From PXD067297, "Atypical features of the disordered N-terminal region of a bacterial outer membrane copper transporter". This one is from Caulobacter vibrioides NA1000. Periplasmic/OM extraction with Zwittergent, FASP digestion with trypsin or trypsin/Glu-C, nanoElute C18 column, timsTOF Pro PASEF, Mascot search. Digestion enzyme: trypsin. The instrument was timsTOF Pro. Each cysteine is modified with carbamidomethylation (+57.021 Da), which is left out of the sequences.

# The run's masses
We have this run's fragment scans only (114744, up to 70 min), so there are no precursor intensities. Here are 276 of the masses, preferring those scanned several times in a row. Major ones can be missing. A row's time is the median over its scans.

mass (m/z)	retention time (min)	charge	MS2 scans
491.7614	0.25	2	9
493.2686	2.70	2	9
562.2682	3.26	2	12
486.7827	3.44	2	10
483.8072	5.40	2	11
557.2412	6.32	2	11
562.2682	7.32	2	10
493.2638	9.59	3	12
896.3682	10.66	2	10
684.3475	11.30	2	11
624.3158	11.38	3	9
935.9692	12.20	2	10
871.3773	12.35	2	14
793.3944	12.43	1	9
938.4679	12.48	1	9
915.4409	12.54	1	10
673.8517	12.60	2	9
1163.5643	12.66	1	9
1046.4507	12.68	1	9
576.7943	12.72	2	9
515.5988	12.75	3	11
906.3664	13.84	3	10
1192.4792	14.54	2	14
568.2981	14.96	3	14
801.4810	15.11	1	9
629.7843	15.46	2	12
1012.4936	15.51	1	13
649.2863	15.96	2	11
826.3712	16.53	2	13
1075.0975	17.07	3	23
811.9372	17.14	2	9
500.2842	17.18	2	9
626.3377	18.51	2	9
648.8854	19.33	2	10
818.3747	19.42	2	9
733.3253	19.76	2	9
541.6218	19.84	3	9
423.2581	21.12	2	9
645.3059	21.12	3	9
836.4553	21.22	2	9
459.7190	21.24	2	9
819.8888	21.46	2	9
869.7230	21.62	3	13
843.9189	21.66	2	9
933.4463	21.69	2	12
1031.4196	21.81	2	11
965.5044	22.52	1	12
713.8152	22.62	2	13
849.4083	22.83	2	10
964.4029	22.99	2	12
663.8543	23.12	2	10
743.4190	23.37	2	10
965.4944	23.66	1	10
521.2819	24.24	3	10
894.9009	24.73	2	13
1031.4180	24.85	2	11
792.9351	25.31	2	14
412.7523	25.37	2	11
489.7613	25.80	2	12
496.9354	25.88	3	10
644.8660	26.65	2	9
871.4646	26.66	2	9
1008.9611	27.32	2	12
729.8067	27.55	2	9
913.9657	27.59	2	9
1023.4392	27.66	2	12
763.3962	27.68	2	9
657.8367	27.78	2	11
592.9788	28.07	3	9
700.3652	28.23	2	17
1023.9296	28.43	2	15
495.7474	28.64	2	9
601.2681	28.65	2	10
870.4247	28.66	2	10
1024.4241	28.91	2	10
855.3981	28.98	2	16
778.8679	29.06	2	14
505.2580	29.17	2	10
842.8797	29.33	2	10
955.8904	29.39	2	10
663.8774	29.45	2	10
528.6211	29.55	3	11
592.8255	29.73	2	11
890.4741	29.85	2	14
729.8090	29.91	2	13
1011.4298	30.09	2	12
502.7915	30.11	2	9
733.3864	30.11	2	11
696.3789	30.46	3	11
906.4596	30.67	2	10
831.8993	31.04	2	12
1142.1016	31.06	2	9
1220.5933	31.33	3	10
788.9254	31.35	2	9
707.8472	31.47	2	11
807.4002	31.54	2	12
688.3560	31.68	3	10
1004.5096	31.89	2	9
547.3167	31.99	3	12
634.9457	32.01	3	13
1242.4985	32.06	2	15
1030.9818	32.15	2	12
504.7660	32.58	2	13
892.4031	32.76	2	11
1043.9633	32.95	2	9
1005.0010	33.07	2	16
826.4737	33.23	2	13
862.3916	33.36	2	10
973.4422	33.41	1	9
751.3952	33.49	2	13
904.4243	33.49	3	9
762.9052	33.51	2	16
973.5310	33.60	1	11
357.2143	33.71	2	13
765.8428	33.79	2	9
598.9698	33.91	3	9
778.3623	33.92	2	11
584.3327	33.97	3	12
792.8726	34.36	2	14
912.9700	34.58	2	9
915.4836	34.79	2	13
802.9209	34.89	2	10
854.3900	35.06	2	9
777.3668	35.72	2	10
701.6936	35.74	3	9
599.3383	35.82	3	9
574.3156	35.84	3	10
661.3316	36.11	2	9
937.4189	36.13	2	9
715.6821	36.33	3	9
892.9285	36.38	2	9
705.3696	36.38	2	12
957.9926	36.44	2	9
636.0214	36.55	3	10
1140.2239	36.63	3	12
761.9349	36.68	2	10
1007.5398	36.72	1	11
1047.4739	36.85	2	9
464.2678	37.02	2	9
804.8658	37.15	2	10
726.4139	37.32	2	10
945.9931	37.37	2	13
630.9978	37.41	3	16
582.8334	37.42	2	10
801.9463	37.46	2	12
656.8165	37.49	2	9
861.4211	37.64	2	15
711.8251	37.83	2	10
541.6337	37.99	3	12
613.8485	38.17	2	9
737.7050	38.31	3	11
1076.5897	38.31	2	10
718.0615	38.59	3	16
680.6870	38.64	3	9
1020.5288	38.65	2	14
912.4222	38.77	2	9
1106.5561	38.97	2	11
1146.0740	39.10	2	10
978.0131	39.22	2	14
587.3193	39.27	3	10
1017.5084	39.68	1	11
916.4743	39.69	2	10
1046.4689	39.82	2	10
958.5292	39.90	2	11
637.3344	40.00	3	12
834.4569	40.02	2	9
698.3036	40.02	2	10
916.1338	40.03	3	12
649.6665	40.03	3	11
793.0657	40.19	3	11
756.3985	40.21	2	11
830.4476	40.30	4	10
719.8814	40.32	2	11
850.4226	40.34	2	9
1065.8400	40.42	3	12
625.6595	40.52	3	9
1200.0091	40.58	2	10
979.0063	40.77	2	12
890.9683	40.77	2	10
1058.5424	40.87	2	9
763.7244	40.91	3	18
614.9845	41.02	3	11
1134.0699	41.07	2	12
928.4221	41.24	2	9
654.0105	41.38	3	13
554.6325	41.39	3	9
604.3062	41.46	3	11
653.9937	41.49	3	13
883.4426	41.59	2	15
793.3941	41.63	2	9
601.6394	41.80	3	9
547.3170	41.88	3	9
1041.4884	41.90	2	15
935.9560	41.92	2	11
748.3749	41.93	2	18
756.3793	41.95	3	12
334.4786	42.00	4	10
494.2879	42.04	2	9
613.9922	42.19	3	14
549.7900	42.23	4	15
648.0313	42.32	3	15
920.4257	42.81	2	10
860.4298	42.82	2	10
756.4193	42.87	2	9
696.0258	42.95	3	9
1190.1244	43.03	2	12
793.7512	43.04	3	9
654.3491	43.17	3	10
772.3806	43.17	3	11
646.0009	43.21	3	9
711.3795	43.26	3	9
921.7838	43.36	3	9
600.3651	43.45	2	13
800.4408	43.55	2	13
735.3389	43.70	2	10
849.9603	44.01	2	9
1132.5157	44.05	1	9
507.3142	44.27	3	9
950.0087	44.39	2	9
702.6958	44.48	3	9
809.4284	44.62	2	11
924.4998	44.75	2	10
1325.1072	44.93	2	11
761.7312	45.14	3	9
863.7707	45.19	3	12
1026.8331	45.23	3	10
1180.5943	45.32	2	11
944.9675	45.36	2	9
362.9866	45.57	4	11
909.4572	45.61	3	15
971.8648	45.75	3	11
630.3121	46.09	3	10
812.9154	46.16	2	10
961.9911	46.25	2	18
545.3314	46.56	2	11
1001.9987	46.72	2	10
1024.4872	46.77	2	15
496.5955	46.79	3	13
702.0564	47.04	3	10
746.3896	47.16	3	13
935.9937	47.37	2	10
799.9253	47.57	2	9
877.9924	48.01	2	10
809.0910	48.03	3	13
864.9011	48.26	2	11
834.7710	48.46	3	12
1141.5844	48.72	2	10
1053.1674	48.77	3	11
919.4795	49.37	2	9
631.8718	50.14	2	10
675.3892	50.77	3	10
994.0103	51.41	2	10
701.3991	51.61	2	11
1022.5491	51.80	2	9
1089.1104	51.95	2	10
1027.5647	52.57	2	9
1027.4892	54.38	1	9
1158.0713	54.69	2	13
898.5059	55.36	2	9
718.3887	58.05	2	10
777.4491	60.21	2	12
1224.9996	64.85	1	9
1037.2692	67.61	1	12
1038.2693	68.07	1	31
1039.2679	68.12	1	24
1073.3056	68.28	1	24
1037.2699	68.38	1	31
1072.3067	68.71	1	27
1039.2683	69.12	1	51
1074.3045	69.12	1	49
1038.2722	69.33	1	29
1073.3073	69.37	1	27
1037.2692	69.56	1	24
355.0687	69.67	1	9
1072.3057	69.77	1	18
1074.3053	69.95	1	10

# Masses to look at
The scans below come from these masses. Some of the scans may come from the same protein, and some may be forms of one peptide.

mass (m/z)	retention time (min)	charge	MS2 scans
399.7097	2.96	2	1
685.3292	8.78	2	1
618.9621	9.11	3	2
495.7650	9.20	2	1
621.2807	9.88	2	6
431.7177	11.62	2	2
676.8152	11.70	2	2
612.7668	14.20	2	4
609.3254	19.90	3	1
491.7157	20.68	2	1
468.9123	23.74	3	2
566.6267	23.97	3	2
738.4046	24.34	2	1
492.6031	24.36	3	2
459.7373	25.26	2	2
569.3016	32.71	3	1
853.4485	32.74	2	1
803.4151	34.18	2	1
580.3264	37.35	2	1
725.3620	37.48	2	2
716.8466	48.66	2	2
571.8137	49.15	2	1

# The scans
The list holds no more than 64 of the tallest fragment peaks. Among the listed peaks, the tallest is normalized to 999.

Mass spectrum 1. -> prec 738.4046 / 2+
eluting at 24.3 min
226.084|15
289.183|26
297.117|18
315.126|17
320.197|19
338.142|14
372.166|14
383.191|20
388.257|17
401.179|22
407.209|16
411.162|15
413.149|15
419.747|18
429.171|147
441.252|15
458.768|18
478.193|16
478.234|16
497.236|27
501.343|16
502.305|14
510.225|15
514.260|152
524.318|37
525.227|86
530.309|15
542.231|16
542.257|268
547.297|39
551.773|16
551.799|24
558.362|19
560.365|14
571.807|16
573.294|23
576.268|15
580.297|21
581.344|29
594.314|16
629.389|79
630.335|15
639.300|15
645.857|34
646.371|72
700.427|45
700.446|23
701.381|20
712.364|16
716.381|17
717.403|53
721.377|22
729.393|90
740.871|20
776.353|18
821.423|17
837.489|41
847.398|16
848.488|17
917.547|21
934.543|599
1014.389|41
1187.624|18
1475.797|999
Best candidate: GQENIPHAAGLVAAK (high)
Protein: 1-acyl-sn-glycerol-3-phosphate acyltransferase (CCNA_02302, A0A0H3CA30)
Peak annotations: 1475.80 (parent); 934.54 (y10); 542.26 (b5); 514.26 (a5); 429.17 (b4); 729.39 (parent-H2O^2+); 525.23 (b5-NH3); 629.39 (y7); 700.43 (y8); 837.49 (y9); 547.30 (internal-PHAAGL); 524.32 (y11^2+); 645.86 (y13^2+); 581.34 (y12^2+); 289.18 (y3); 401.18 (a4); 701.38 (y14-NH3^2+); 558.36 (y6); 297.12 (b3-H2O); 1187.62 (b12); 315.13 (b3); 388.26 (y4); 594.31 (b12^2+); 501.34 (y5); 847.40 (b8); 639.30 (b6); 411.16 (b4-H2O)

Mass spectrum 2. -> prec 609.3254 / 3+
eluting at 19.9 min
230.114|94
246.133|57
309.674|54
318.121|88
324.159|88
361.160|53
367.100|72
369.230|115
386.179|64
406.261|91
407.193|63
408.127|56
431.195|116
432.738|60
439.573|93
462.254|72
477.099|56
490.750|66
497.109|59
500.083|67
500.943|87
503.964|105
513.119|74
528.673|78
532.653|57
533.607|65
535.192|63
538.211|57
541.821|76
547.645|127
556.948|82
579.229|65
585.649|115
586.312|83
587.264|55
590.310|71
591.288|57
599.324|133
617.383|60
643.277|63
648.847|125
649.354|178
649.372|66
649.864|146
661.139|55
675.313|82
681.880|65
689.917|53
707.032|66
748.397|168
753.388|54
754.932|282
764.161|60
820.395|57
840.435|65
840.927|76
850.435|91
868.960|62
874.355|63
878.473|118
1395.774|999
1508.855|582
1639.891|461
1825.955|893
Best candidate: ADMIVVDRDGHSAALKK (fairly high)
Protein: 1-acyl-sn-glycerol-3-phosphate acyltransferase (CCNA_02302, A0A0H3CA30)
Peak annotations: 1395.77 (y13); 1825.96 (parent); 1508.86 (y14); 1639.89 (y15); 754.93 (y14^2+); 649.35 (y12^2+ iso1); 599.32 (y11^2+); 648.85 (y12^2+); 431.20 (b4); 585.65 (y16^3+); 230.11 (internal-SAA); 675.31 (b13-H2O^2+); 590.31 (y11-H2O^2+); 840.44 (b16^2+); 868.96 (y16-H2O^2+)

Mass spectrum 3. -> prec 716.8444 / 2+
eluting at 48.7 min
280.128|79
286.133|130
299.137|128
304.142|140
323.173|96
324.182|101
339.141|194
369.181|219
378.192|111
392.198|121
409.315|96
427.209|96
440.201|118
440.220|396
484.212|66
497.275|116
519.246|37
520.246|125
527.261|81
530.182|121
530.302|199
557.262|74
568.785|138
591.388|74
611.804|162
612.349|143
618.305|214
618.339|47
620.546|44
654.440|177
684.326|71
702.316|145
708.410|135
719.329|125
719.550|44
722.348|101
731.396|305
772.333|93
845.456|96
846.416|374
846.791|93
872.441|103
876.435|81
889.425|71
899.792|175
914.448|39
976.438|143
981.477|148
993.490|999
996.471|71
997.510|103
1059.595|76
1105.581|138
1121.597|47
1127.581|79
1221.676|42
Best candidate: [-17.0265]-QVSAAFDIVGDAEK (fairly high)
Protein: DnaJ-class molecular chaperone (CCNA_02860, A0A0H3CBN0)
Peak annotations: 993.49 (y9); 440.22 (b5); 846.42 (y8); 731.40 (y7); 369.18 (b4); 618.31 (y6); 611.80 (y12^2+); 702.32 (b7); 280.13 (b3-H2O); 914.45 (b9); 519.25 (y5)

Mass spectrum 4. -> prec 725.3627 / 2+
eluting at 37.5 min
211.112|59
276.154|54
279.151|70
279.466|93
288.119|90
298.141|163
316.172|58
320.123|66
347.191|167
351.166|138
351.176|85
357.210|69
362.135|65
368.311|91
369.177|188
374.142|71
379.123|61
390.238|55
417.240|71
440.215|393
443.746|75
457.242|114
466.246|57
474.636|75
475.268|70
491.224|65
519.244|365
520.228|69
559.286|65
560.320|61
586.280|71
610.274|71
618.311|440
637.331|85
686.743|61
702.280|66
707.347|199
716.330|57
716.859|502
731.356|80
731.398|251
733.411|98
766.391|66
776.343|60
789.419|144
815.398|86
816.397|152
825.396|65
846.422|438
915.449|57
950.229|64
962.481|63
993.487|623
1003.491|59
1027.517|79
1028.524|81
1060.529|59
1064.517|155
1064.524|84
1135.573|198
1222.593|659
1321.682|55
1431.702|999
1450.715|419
Compared with scan 3, this peptide measures about 17.04 Da heavier. Recurring here: scan 3's y5, y6, y7, y8 and y9.
Best candidate: QVSAAFDIVGDAEK (high)
Protein: DnaJ-class molecular chaperone (CCNA_02860, A0A0H3CBN0)
Peak annotations: 1222.59 (y12); 993.49 (y9); 716.86 (parent-NH3^2+); 618.31 (y6); 846.42 (y8); 440.22 (b5-NH3); 519.24 (y5); 731.40 (y7); 1135.57 (y11); 369.18 (b4-NH3); 347.19 (y3); 298.14 (b3-NH3); 457.24 (b5); 815.40 (b8-NH3); 1064.52 (y10); 559.29 (y11-H2O^2+); 1321.68 (y13); 276.15 (y2)

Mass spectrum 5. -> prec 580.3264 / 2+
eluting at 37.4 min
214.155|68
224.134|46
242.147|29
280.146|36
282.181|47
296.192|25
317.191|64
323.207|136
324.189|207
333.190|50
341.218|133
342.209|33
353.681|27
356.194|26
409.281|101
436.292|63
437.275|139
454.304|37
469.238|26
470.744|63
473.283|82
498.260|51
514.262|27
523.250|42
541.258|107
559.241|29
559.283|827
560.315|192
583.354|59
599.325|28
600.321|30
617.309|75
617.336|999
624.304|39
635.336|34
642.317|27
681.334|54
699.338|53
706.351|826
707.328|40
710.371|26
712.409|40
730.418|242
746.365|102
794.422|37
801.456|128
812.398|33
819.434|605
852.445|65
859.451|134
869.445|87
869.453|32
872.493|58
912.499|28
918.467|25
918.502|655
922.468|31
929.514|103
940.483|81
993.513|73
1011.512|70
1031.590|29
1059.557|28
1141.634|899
Best candidate: QIVIFPEGTR (high)
Protein: 1-acyl-sn-glycerol-3-phosphate acyltransferase (CCNA_02302, A0A0H3CA30)
Peak annotations: 559.28 (y5); 706.35 (y6); 918.50 (y8); 819.43 (y7); 324.19 (b3-NH3); 437.28 (b4-NH3); 323.21 (b3-H2O); 341.22 (b3); 214.16 (a2); 436.29 (b4-H2O); 583.35 (b5-H2O); 333.19 (y3); 454.30 (b4); 280.15 (y5^2+); 1031.59 (y9); 242.15 (b2); 353.68 (y6^2+)
Probably mixed in: GTGGGLAGAGIGAAIGSGVAAR (3+), giving 317.19 (y3); 473.28 (y5); 514.26 (b7); 560.32 (y6); 617.34 (y7); 642.32 (b9); 699.34 (b10); 730.42 (y8); 801.46 (y9); 869.45 (b12); 872.49 (y10); 929.51 (y11); 940.48 (b13)

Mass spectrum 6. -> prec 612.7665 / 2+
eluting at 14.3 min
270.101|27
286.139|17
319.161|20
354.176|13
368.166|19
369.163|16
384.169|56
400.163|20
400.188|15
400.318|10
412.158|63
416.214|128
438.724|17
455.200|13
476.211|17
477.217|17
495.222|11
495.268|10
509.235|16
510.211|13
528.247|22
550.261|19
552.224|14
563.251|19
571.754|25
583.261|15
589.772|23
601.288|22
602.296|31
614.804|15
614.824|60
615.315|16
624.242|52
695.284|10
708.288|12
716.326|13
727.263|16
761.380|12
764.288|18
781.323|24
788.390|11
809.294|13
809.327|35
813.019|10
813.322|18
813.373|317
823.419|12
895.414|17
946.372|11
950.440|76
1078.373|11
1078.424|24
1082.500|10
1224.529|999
Best candidate: [-17.0265]-QYHPDANPGDK (high)
Protein: DnaJ-class molecular chaperone (CCNA_02860, A0A0H3CBN0)
Peak annotations: 1224.53 (parent); 813.37 (y8); 416.21 (y4); 950.44 (y9); 412.16 (b3); 384.17 (a3); 624.24 (b5); 809.33 (b7); 1078.42 (b10); 781.32 (a7); 601.29 (y6); 319.16 (y3); 716.33 (y7); 495.22 (internal-PDANP); 946.37 (b9-NH3); 695.28 (b6)

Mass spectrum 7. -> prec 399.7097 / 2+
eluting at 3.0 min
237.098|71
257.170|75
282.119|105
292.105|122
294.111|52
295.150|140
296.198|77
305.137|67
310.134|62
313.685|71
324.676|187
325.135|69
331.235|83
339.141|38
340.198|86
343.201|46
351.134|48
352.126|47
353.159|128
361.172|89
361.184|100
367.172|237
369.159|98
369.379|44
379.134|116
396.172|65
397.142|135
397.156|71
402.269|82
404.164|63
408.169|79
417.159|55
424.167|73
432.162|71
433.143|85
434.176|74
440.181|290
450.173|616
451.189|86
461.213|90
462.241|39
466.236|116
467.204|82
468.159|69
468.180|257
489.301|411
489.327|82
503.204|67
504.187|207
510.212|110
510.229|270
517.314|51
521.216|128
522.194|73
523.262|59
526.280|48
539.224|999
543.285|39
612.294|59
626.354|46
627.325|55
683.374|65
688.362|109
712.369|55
Best candidate: DGHSAALK (high)
Protein: 1-acyl-sn-glycerol-3-phosphate acyltransferase (CCNA_02302, A0A0H3CA30)
Peak annotations: 539.22 (b6); 450.17 (b5-H2O); 489.30 (y5); 468.18 (b5); 367.17 (internal-HSAA); 397.14 (b4); 521.22 (b6-H2O); 292.11 (b3-H2O); 379.13 (b4-H2O); 282.12 (a3); 331.24 (y3); 402.27 (y4); 313.69 (y6^2+); 683.37 (y7); 626.35 (y6)

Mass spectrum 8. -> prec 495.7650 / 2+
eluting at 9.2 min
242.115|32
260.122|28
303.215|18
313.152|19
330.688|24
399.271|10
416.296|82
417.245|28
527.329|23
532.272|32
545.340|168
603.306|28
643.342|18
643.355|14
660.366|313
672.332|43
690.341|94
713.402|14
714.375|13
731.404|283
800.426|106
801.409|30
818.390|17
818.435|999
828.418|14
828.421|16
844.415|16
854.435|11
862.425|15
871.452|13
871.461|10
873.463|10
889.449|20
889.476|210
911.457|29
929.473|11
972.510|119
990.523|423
Best candidate: TASADEIRK (high)
Protein: DnaJ-class molecular chaperone (CCNA_02860, A0A0H3CBN0)
Peak annotations: 818.44 (y7); 990.52 (parent); 660.37 (y5); 731.40 (y6); 889.48 (y8); 545.34 (y4); 800.43 (y7-H2O); 416.30 (y3); 242.12 (b3-H2O); 801.41 (y7-NH3); 260.12 (b3); 330.69 (y5^2+); 527.33 (y4-H2O); 313.15 (b4-H2O); 303.22 (y2); 643.34 (y5-NH3); 844.42 (b8); 714.38 (y6-NH3); 871.46 (y8-H2O); 399.27 (y3-NH3)

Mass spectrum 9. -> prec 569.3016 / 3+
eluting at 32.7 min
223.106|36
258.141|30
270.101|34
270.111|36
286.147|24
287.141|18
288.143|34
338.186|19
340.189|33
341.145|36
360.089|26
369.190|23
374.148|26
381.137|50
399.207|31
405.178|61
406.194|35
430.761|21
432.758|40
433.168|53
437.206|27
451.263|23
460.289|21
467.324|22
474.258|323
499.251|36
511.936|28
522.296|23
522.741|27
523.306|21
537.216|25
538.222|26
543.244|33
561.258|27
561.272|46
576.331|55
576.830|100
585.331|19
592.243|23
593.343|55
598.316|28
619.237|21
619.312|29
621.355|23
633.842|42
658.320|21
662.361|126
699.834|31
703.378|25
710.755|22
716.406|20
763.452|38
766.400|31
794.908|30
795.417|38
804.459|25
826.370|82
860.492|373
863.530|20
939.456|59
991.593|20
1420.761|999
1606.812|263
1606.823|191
Best candidate: VGEPGDYKPGIAALYR (high)
Protein: 1-acyl-sn-glycerol-3-phosphate acyltransferase (CCNA_02302, A0A0H3CA30)
Peak annotations: 1420.76 (y13); 860.49 (y8); 474.26 (y13^3+); 1606.82 (y15); 662.36 (y12^2+); 576.33 (y10^2+); 593.34 (y5); 633.84 (y11^2+); 763.45 (y7); 795.42 (y15-NH3^2+); 270.11 (internal-PGD); 341.15 (internal-GEPG); 766.40 (b15^2+); 794.91 (y15-H2O^2+); 258.14 (a3); 619.31 (b13-H2O^2+); 451.26 (y3); 522.30 (y4); 430.76 (y8^2+); 658.32 (internal-PGDYKP); 338.19 (y2)

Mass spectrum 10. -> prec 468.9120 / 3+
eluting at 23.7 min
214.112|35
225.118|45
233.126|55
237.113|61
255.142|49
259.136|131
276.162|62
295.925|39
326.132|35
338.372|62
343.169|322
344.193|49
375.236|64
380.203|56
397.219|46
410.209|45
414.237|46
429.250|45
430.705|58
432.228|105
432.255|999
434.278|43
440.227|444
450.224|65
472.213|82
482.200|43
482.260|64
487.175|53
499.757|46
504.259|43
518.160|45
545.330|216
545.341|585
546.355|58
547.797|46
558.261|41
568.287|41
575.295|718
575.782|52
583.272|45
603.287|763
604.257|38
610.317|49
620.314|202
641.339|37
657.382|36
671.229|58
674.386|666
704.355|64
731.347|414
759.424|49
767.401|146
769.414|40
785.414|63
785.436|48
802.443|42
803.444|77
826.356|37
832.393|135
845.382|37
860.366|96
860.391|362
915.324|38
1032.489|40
Best candidate: ARDPYQELGVTR (high)
Protein: DnaJ-class molecular chaperone (CCNA_02860, A0A0H3CBN0)
Peak annotations: 432.26 (y4); 603.29 (b5); 575.30 (a5); 674.39 (y6); 545.34 (y5); 440.23 (b4); 731.35 (b6); 860.39 (b7); 343.17 (b3); 832.39 (a7); 259.14 (y2-NH3); 375.24 (y3); 785.41 (y7-NH3); 430.71 (b7^2+); 802.44 (y7)

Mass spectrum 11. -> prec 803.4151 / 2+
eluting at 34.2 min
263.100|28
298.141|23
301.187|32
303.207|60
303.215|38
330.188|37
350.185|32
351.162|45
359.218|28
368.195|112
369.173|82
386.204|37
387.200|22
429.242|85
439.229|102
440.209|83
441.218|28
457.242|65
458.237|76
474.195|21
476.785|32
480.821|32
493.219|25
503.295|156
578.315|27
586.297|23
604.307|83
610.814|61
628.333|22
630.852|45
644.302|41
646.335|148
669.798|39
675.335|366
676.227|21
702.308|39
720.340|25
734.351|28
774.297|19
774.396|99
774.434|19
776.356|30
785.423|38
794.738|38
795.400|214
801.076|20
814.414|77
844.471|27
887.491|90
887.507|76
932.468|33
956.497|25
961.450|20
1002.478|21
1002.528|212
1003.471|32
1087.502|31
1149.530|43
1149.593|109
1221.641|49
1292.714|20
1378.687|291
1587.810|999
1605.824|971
Compared with scan 4, this peptide measures about 156.10 Da heavier. Shared peaks include scan 4's b5. Moved by the same mass: scan 4's y3 to 503.30 (y4 here), y5 to 675.34 (y6 here), y7 to 887.49 (y8 here), y8 to 1002.53 (y9 here), y9 to 1149.59 (y10 here).
Best candidate: QVSAAFDIVGDAEKR (high)
Protein: DnaJ-class molecular chaperone (CCNA_02860, A0A0H3CBN0)
Peak annotations: 1605.82 (parent); 675.34 (y6); 1378.69 (y13); 1002.53 (y9); 503.30 (y4); 646.34 (y12^2+); 368.20 (b4-H2O); 1149.59 (y10); 439.23 (b5-H2O); 774.40 (y7); 887.49 (y8); 429.24 (a5); 440.21 (b5-NH3); 604.31 (b6); 369.17 (b4-NH3); 814.41 (b8-H2O); 457.24 (b5); 610.81 (y11^2+); 702.31 (b7-NH3); 303.22 (y2); 386.20 (b4); 298.14 (b3-NH3); 586.30 (b6-H2O)

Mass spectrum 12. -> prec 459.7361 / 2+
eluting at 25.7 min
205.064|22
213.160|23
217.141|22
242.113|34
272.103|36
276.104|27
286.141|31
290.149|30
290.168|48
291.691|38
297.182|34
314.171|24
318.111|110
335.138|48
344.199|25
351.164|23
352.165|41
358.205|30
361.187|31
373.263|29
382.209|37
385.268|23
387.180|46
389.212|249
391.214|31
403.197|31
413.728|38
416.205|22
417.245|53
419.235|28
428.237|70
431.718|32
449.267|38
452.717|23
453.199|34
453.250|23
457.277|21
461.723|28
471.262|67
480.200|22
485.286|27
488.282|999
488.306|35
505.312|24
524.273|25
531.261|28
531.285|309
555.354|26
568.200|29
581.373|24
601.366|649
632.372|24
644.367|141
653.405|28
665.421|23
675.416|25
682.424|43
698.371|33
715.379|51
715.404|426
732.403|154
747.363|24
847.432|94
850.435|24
Compared with scan 2, the neutral mass is about 907.50 Da lighter. Shifted by that mass: that scan's y13 to 488.28 (y4 here), y14 to 601.37 (y5 here), y15 to 732.40 (y6 here).
Best candidate: ADMIVVDR (high)
Protein: 1-acyl-sn-glycerol-3-phosphate acyltransferase (CCNA_02302, A0A0H3CA30)
Peak annotations: 488.28 (y4); 601.37 (y5); 389.21 (y3); 732.40 (y6); 318.11 (b3); 847.43 (y7); 715.38 (y6-NH3); 290.15 (y2); 344.20 (internal-MIV); 314.17 (internal-VVD); 213.16 (internal-IV)
Probably mixed in: GM[+15.9949]ALNLER (2+), giving 205.06 (b2); 417.25 (y3); 531.29 (y4); 644.37 (y5); 715.40 (y6)

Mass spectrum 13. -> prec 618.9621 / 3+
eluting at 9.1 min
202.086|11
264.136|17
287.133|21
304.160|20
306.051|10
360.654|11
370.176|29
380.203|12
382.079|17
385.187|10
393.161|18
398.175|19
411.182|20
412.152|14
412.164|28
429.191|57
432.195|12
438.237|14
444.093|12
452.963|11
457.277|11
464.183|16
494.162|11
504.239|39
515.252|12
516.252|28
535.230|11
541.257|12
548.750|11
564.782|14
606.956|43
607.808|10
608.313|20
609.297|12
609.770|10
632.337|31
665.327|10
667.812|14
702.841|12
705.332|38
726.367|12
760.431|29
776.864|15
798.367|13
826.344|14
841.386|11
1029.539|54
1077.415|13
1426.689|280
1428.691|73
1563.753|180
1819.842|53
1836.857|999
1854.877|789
Best candidate: QYHPDANPGDKKAEER (high)
Protein: DnaJ-class molecular chaperone (CCNA_02860, A0A0H3CBN0)
Peak annotations: 1854.88 (parent); 1426.69 (y13); 1563.75 (y14); 429.19 (b3); 1029.54 (y9); 504.24 (y4); 705.33 (y13-NH3^2+); 632.34 (y5); 760.43 (y6); 412.16 (b3-NH3); 287.13 (y2-NH3); 411.18 (b3-H2O); 304.16 (y2); 264.14 (a2); 438.24 (y7^2+); 826.34 (b7); 667.81 (b12-NH3^2+); 702.84 (b13-H2O^2+); 457.28 (internal-KKAE); 665.33 (y12^2+); 607.81 (y11^2+)

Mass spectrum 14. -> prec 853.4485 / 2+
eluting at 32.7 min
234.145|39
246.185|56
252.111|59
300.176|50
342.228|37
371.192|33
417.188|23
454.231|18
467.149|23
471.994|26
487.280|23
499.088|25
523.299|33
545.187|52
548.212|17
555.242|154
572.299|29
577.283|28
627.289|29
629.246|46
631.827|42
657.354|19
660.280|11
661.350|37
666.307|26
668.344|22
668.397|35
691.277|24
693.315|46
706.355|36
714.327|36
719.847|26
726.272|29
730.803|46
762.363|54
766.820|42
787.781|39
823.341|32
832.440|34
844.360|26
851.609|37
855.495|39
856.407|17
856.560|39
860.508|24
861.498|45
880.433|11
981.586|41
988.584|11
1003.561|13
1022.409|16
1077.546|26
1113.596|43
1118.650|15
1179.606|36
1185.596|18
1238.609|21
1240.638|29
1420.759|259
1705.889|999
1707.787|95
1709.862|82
Best candidate: VGEPGDYKPGIAALYR (fairly high)
Protein: 1-acyl-sn-glycerol-3-phosphate acyltransferase (CCNA_02302, A0A0H3CA30)
Peak annotations: 1705.89 (parent); 1420.76 (y13); 555.24 (b6); 860.51 (y8); 1238.61 (b13-NH3); 988.58 (y9)

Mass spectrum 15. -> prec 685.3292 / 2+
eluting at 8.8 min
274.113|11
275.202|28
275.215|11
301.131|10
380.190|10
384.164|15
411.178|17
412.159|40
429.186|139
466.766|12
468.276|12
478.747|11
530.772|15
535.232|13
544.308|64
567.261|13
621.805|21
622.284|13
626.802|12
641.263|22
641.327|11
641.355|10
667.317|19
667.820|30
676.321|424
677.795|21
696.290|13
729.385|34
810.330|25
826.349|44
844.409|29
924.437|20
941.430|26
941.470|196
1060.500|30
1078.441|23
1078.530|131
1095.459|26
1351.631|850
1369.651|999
Relative to scan 13, the neutral mass is about 485.22 Da lighter. Recurring here: that scan's b3 and b7. Moved by the same mass: that scan's y9 to 544.31 (y5 here), y13 to 941.47 (y9 here), y14 to 1078.53 (y10 here).
Best candidate: QYHPDANPGDKK (high)
Protein: DnaJ-class molecular chaperone (CCNA_02860, A0A0H3CBN0)
Peak annotations: 1369.65 (parent); 676.32 (parent-H2O^2+); 941.47 (y9); 429.19 (b3); 1078.53 (y10); 544.31 (y5); 826.35 (b7); 412.16 (b3-NH3); 729.39 (y7); 1060.50 (y10-H2O); 844.41 (y8); 1095.46 (b10); 1078.44 (b10-NH3); 641.26 (b5); 924.44 (y9-NH3); 411.18 (b3-H2O); 530.77 (y10-H2O^2+); 641.33 (y6-NH3)

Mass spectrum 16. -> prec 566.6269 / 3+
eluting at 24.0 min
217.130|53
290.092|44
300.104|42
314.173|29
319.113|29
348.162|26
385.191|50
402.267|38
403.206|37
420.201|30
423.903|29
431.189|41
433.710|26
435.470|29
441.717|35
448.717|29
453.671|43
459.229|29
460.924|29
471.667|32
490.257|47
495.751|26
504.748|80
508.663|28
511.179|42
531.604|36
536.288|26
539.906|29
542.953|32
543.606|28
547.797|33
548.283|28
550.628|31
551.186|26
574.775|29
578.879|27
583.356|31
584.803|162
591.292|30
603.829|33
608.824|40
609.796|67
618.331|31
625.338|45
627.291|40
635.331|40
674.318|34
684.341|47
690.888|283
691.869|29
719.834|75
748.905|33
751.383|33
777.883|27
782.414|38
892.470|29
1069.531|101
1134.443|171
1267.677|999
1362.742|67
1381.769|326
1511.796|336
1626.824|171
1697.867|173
Relative to scan 2, this peptide measures about 128.10 Da lighter. The peaks in common include that scan's b4. Moved by the same mass, divided by the ion's charge: that scan's y12^2+ to 584.80 (y11^2+ here), y13 to 1267.68 (y12 here), y14^2+ to 690.89 (y13^2+ here), y15 to 1511.80 (y14 here).
Best candidate: ADMIVVDRDGHSAALK (high)
Protein: 1-acyl-sn-glycerol-3-phosphate acyltransferase (CCNA_02302, A0A0H3CA30)
Peak annotations: 1267.68 (y12); 1511.80 (y14); 690.89 (y13^2+); 1626.82 (y15); 584.80 (y11^2+); 1069.53 (y10); 719.83 (b14^2+); 1362.74 (y13-H2O); 625.34 (y12-H2O^2+); 300.10 (b3-H2O); 431.19 (b4); 402.27 (y4); 441.72 (b8-H2O^2+); 460.92 (y13^3+)

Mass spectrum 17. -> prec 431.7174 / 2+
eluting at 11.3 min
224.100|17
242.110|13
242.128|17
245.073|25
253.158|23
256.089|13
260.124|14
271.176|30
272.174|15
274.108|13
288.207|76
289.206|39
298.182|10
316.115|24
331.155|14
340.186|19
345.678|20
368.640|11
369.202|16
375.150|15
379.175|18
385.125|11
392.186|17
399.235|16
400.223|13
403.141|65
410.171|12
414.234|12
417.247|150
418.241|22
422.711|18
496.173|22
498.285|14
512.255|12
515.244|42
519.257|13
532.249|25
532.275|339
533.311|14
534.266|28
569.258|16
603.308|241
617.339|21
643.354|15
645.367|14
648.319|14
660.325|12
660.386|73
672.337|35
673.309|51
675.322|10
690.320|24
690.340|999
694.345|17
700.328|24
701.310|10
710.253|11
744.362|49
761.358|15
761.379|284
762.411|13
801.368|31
Compared with scan 8, this peptide measures about 128.10 Da lighter. The peaks in common include that scan's b3. Moved by the same mass: scan 8's y3 to 288.21 (y2 here), y4 to 417.25 (y3 here), y5 to 532.28 (y4 here), y6 to 603.31 (y5 here), y7 to 690.34 (y6 here).
Best candidate: TASADEIR (high)
Protein: DnaJ-class molecular chaperone (CCNA_02860, A0A0H3CBN0)
Peak annotations: 690.34 (y6); 532.28 (y4); 761.38 (y7); 603.31 (y5); 417.25 (y3); 288.21 (y2); 673.31 (y6-NH3); 744.36 (y7-NH3); 515.24 (y4-NH3); 672.34 (y6-H2O); 271.18 (y2-NH3); 316.12 (internal-ADE); 345.68 (y6^2+); 422.71 (parent-H2O^2+); 399.24 (y3-H2O); 260.12 (b3); 331.16 (b4); 242.11 (b3-H2O); 400.22 (y3-NH3)

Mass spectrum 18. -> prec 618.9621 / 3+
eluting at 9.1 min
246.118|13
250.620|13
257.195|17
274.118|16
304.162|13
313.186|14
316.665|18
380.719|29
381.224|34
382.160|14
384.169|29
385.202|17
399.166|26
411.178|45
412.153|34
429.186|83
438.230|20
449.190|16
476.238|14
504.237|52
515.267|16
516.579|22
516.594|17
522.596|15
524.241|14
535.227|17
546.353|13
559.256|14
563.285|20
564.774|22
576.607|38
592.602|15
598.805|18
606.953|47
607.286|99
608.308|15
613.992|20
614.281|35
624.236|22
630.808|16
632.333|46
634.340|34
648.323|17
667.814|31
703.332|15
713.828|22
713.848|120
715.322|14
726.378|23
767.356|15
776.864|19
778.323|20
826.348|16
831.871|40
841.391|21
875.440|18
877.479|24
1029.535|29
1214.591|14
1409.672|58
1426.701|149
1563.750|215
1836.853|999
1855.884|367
The same precursor as scan 13 and at about the same time. Recurring here: scan 13's b7, y2, y4, y5, y7^2+, y9, y13 and y14.
Best candidate: QYHPDANPGDKKAEER (high)
Protein: DnaJ-class molecular chaperone (CCNA_02860, A0A0H3CBN0)
Peak annotations: 1563.75 (y14); 1426.70 (y13); 713.85 (y13^2+); 429.19 (b3); 1409.67 (y13-NH3); 504.24 (y4); 632.33 (y5); 411.18 (b3-H2O); 831.87 (b15-H2O^2+); 667.81 (b12-NH3^2+); 380.72 (y6^2+); 1029.54 (y9); 624.24 (b5-NH3); 438.23 (y7^2+); 563.29 (y10-H2O^2+); 598.81 (y11-H2O^2+); 826.35 (b7); 274.12 (b2-H2O); 515.27 (y9^2+); 767.36 (b14-H2O^2+); 703.33 (b13-NH3^2+); 1214.59 (y11); 304.16 (y2)

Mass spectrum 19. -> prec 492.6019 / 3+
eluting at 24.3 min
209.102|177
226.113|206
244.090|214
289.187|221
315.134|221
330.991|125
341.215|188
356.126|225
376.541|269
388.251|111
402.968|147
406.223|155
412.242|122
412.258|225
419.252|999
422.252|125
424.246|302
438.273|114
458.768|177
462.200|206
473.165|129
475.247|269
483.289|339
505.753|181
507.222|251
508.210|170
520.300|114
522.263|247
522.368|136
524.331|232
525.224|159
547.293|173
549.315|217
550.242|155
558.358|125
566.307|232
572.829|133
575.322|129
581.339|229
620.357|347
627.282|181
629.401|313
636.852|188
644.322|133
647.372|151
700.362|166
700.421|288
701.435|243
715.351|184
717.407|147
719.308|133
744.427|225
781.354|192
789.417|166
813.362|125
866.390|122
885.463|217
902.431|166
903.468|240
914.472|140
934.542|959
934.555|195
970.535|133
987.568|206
Same neutral mass as scan 1, at another charge and at about the same time. Recurring here: scan 1's b3, y3, y4, y6, y7, y10 and y12^2+.
Best candidate: GQENIPHAAGLVAAK (high)
Protein: 1-acyl-sn-glycerol-3-phosphate acyltransferase (CCNA_02302, A0A0H3CA30)
Peak annotations: 419.25 (y9^2+); 934.54 (y10); 629.40 (y7); 581.34 (y12^2+); 289.19 (y3); 315.13 (b3); 341.22 (internal-AGLV); 636.85 (y13-H2O^2+); 525.22 (b5-NH3); 572.83 (y12-NH3^2+); 558.36 (y6); 388.25 (y4)

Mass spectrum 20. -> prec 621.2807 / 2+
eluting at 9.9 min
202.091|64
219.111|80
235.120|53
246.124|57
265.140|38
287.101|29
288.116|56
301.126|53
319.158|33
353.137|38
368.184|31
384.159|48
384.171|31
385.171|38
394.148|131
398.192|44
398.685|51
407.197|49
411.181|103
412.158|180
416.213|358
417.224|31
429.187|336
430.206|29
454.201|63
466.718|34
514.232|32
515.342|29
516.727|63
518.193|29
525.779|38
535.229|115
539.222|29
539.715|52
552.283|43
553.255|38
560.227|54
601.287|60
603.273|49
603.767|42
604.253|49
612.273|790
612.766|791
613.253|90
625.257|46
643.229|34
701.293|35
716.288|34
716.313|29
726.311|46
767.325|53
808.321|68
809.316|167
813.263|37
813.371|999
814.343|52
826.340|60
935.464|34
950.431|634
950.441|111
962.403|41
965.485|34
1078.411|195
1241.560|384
Compared with scan 6, the neutral mass is about 17.03 Da heavier. The peaks in common include that scan's y3, y4, y6, y7, y8 and y9. Moved by the same mass: that scan's b3 to 429.19, b7 to 826.34.
Best candidate: QYHPDANPGDK (high)
Protein: DnaJ-class molecular chaperone (CCNA_02860, A0A0H3CBN0)
Peak annotations: 813.37 (y8); 612.77 (parent-NH3^2+); 612.27 (parent-H2O^2+); 950.43 (y9); 416.21 (y4); 429.19 (b3); 1078.41 (b10-NH3); 412.16 (b3-NH3); 809.32 (b7-NH3); 411.18 (b3-H2O); 808.32 (b7-H2O); 601.29 (y6); 826.34 (b7); 235.12 (internal-HP); 301.13 (internal-YH); 539.72 (b10-NH3^2+); 398.69 (y8-NH3^2+); 407.20 (y8^2+); 398.19 (y8-H2O^2+); 962.40 (b9-H2O); 466.72 (y9-H2O^2+); 319.16 (y3); 539.22 (b10-H2O^2+); 716.31 (y7)

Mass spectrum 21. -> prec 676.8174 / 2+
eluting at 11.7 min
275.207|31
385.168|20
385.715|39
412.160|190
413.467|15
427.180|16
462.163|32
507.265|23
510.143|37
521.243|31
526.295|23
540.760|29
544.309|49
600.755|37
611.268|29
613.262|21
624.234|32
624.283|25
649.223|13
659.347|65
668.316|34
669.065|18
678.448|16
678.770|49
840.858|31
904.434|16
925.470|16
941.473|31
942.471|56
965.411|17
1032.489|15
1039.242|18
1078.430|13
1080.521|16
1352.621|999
Against scan 15, this peptide measures about 17.02 Da lighter. The peaks in common include scan 15's y5 and y9. Shifted by that mass: scan 15's b3 to 412.16, b5 to 624.23, b10 to 1078.43.
Best candidate: [-17.0265]-QYHPDANPGDKK (fairly high)
Protein: DnaJ-class molecular chaperone (CCNA_02860, A0A0H3CBN0)
Peak annotations: 1352.62 (parent); 412.16 (b3); 544.31 (y5); 624.23 (b5); 275.21 (y2); 941.47 (y9); 526.30 (y5-H2O); 1078.43 (b10)

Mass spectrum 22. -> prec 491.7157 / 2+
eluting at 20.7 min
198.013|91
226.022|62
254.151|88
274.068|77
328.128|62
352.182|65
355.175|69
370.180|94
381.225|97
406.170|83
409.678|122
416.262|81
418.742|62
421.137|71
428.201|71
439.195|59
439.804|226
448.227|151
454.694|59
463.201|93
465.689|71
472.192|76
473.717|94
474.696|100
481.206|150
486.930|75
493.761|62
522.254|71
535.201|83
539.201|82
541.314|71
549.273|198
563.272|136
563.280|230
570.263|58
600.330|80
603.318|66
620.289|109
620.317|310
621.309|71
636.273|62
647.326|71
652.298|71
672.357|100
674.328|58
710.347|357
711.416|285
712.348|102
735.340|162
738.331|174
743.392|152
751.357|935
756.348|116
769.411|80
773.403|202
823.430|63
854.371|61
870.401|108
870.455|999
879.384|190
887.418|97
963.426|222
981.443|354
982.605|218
Best candidate: ACMATWSR (high)
Protein: 1-acyl-sn-glycerol-3-phosphate acyltransferase (CCNA_02302, A0A0H3CA30)
Peak annotations: 751.36 (y6); 620.32 (y5); 549.27 (y4); 448.23 (y3); 535.20 (b5)

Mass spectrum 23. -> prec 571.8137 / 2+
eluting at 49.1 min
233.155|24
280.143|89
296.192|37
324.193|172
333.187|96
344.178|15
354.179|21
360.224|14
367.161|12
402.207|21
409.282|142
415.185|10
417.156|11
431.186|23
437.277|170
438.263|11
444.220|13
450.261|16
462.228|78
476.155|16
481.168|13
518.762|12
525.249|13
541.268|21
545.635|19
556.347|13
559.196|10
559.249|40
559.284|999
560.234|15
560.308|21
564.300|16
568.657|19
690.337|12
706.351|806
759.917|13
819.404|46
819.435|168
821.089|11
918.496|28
Relative to scan 5, the neutral mass is about 17.03 Da lighter. The peaks in common include that scan's y3, y5, y5^2+, y6, y7 and y8. Moved by the same mass: scan 5's b3 to 324.19, b4 to 437.28.
Best candidate: [-17.0265]-QIVIFPEGTR (high)
Protein: 1-acyl-sn-glycerol-3-phosphate acyltransferase (CCNA_02302, A0A0H3CA30)
Peak annotations: 559.28 (y5); 706.35 (y6); 324.19 (b3); 437.28 (b4); 819.44 (y7); 409.28 (a4); 333.19 (y3); 280.14 (y5^2+); 462.23 (y4); 296.19 (a3); 918.50 (y8); 541.27 (y5-H2O); 444.22 (y4-H2O)

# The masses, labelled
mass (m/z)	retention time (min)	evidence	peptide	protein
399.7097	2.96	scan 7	DGHSAALK	1-acyl-sn-glycerol-3-phosphate acyltransferase (A0A0H3CA30)
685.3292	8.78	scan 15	QYHPDANPGDKK	DnaJ-class molecular chaperone (A0A0H3CBN0)
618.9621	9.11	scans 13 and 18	QYHPDANPGDKKAEER	DnaJ-class molecular chaperone (A0A0H3CBN0)
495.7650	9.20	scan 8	TASADEIRK	DnaJ-class molecular chaperone (A0A0H3CBN0)
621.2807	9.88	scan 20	QYHPDANPGDK	DnaJ-class molecular chaperone (A0A0H3CBN0)
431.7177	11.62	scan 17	TASADEIR	DnaJ-class molecular chaperone (A0A0H3CBN0)
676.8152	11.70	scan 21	[-17.0265]-QYHPDANPGDKK	DnaJ-class molecular chaperone (A0A0H3CBN0)
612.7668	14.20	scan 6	[-17.0265]-QYHPDANPGDK	DnaJ-class molecular chaperone (A0A0H3CBN0)
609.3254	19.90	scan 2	ADMIVVDRDGHSAALKK	1-acyl-sn-glycerol-3-phosphate acyltransferase (A0A0H3CA30)
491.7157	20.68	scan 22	ACMATWSR	1-acyl-sn-glycerol-3-phosphate acyltransferase (A0A0H3CA30)
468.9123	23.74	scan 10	ARDPYQELGVTR	DnaJ-class molecular chaperone (A0A0H3CBN0)
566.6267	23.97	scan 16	ADMIVVDRDGHSAALK	1-acyl-sn-glycerol-3-phosphate acyltransferase (A0A0H3CA30)
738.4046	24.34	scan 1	GQENIPHAAGLVAAK	1-acyl-sn-glycerol-3-phosphate acyltransferase (A0A0H3CA30)
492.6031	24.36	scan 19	GQENIPHAAGLVAAK	1-acyl-sn-glycerol-3-phosphate acyltransferase (A0A0H3CA30)
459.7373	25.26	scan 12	ADMIVVDR	1-acyl-sn-glycerol-3-phosphate acyltransferase (A0A0H3CA30)
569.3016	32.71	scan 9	VGEPGDYKPGIAALYR	1-acyl-sn-glycerol-3-phosphate acyltransferase (A0A0H3CA30)
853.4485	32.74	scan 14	VGEPGDYKPGIAALYR	1-acyl-sn-glycerol-3-phosphate acyltransferase (A0A0H3CA30)
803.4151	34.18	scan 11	QVSAAFDIVGDAEKR	DnaJ-class molecular chaperone (A0A0H3CBN0)
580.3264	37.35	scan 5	QIVIFPEGTR	1-acyl-sn-glycerol-3-phosphate acyltransferase (A0A0H3CA30)
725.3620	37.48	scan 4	QVSAAFDIVGDAEK	DnaJ-class molecular chaperone (A0A0H3CBN0)
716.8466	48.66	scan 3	[-17.0265]-QVSAAFDIVGDAEK	DnaJ-class molecular chaperone (A0A0H3CBN0)
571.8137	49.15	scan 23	[-17.0265]-QIVIFPEGTR	1-acyl-sn-glycerol-3-phosphate acyltransferase (A0A0H3CA30)

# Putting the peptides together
- Scans 1, 2, 5, 7, 9, 12, 14, 16, 19, 22 and 23: 8 peptides of 1-acyl-sn-glycerol-3-phosphate acyltransferase (CCNA_02302, A0A0H3CA30). These scans cover residues 37-44, 62-76, 114-130, 144-153 and 156-171 of its 236 residues.
- Scans 3, 4, 6, 8, 10, 11, 13, 15, 17, 18, 20 and 21: 8 peptides of DnaJ-class molecular chaperone (CCNA_02860, A0A0H3CBN0). These scans cover residues 2-22, 30-45 and 48-62 of its 314 residues.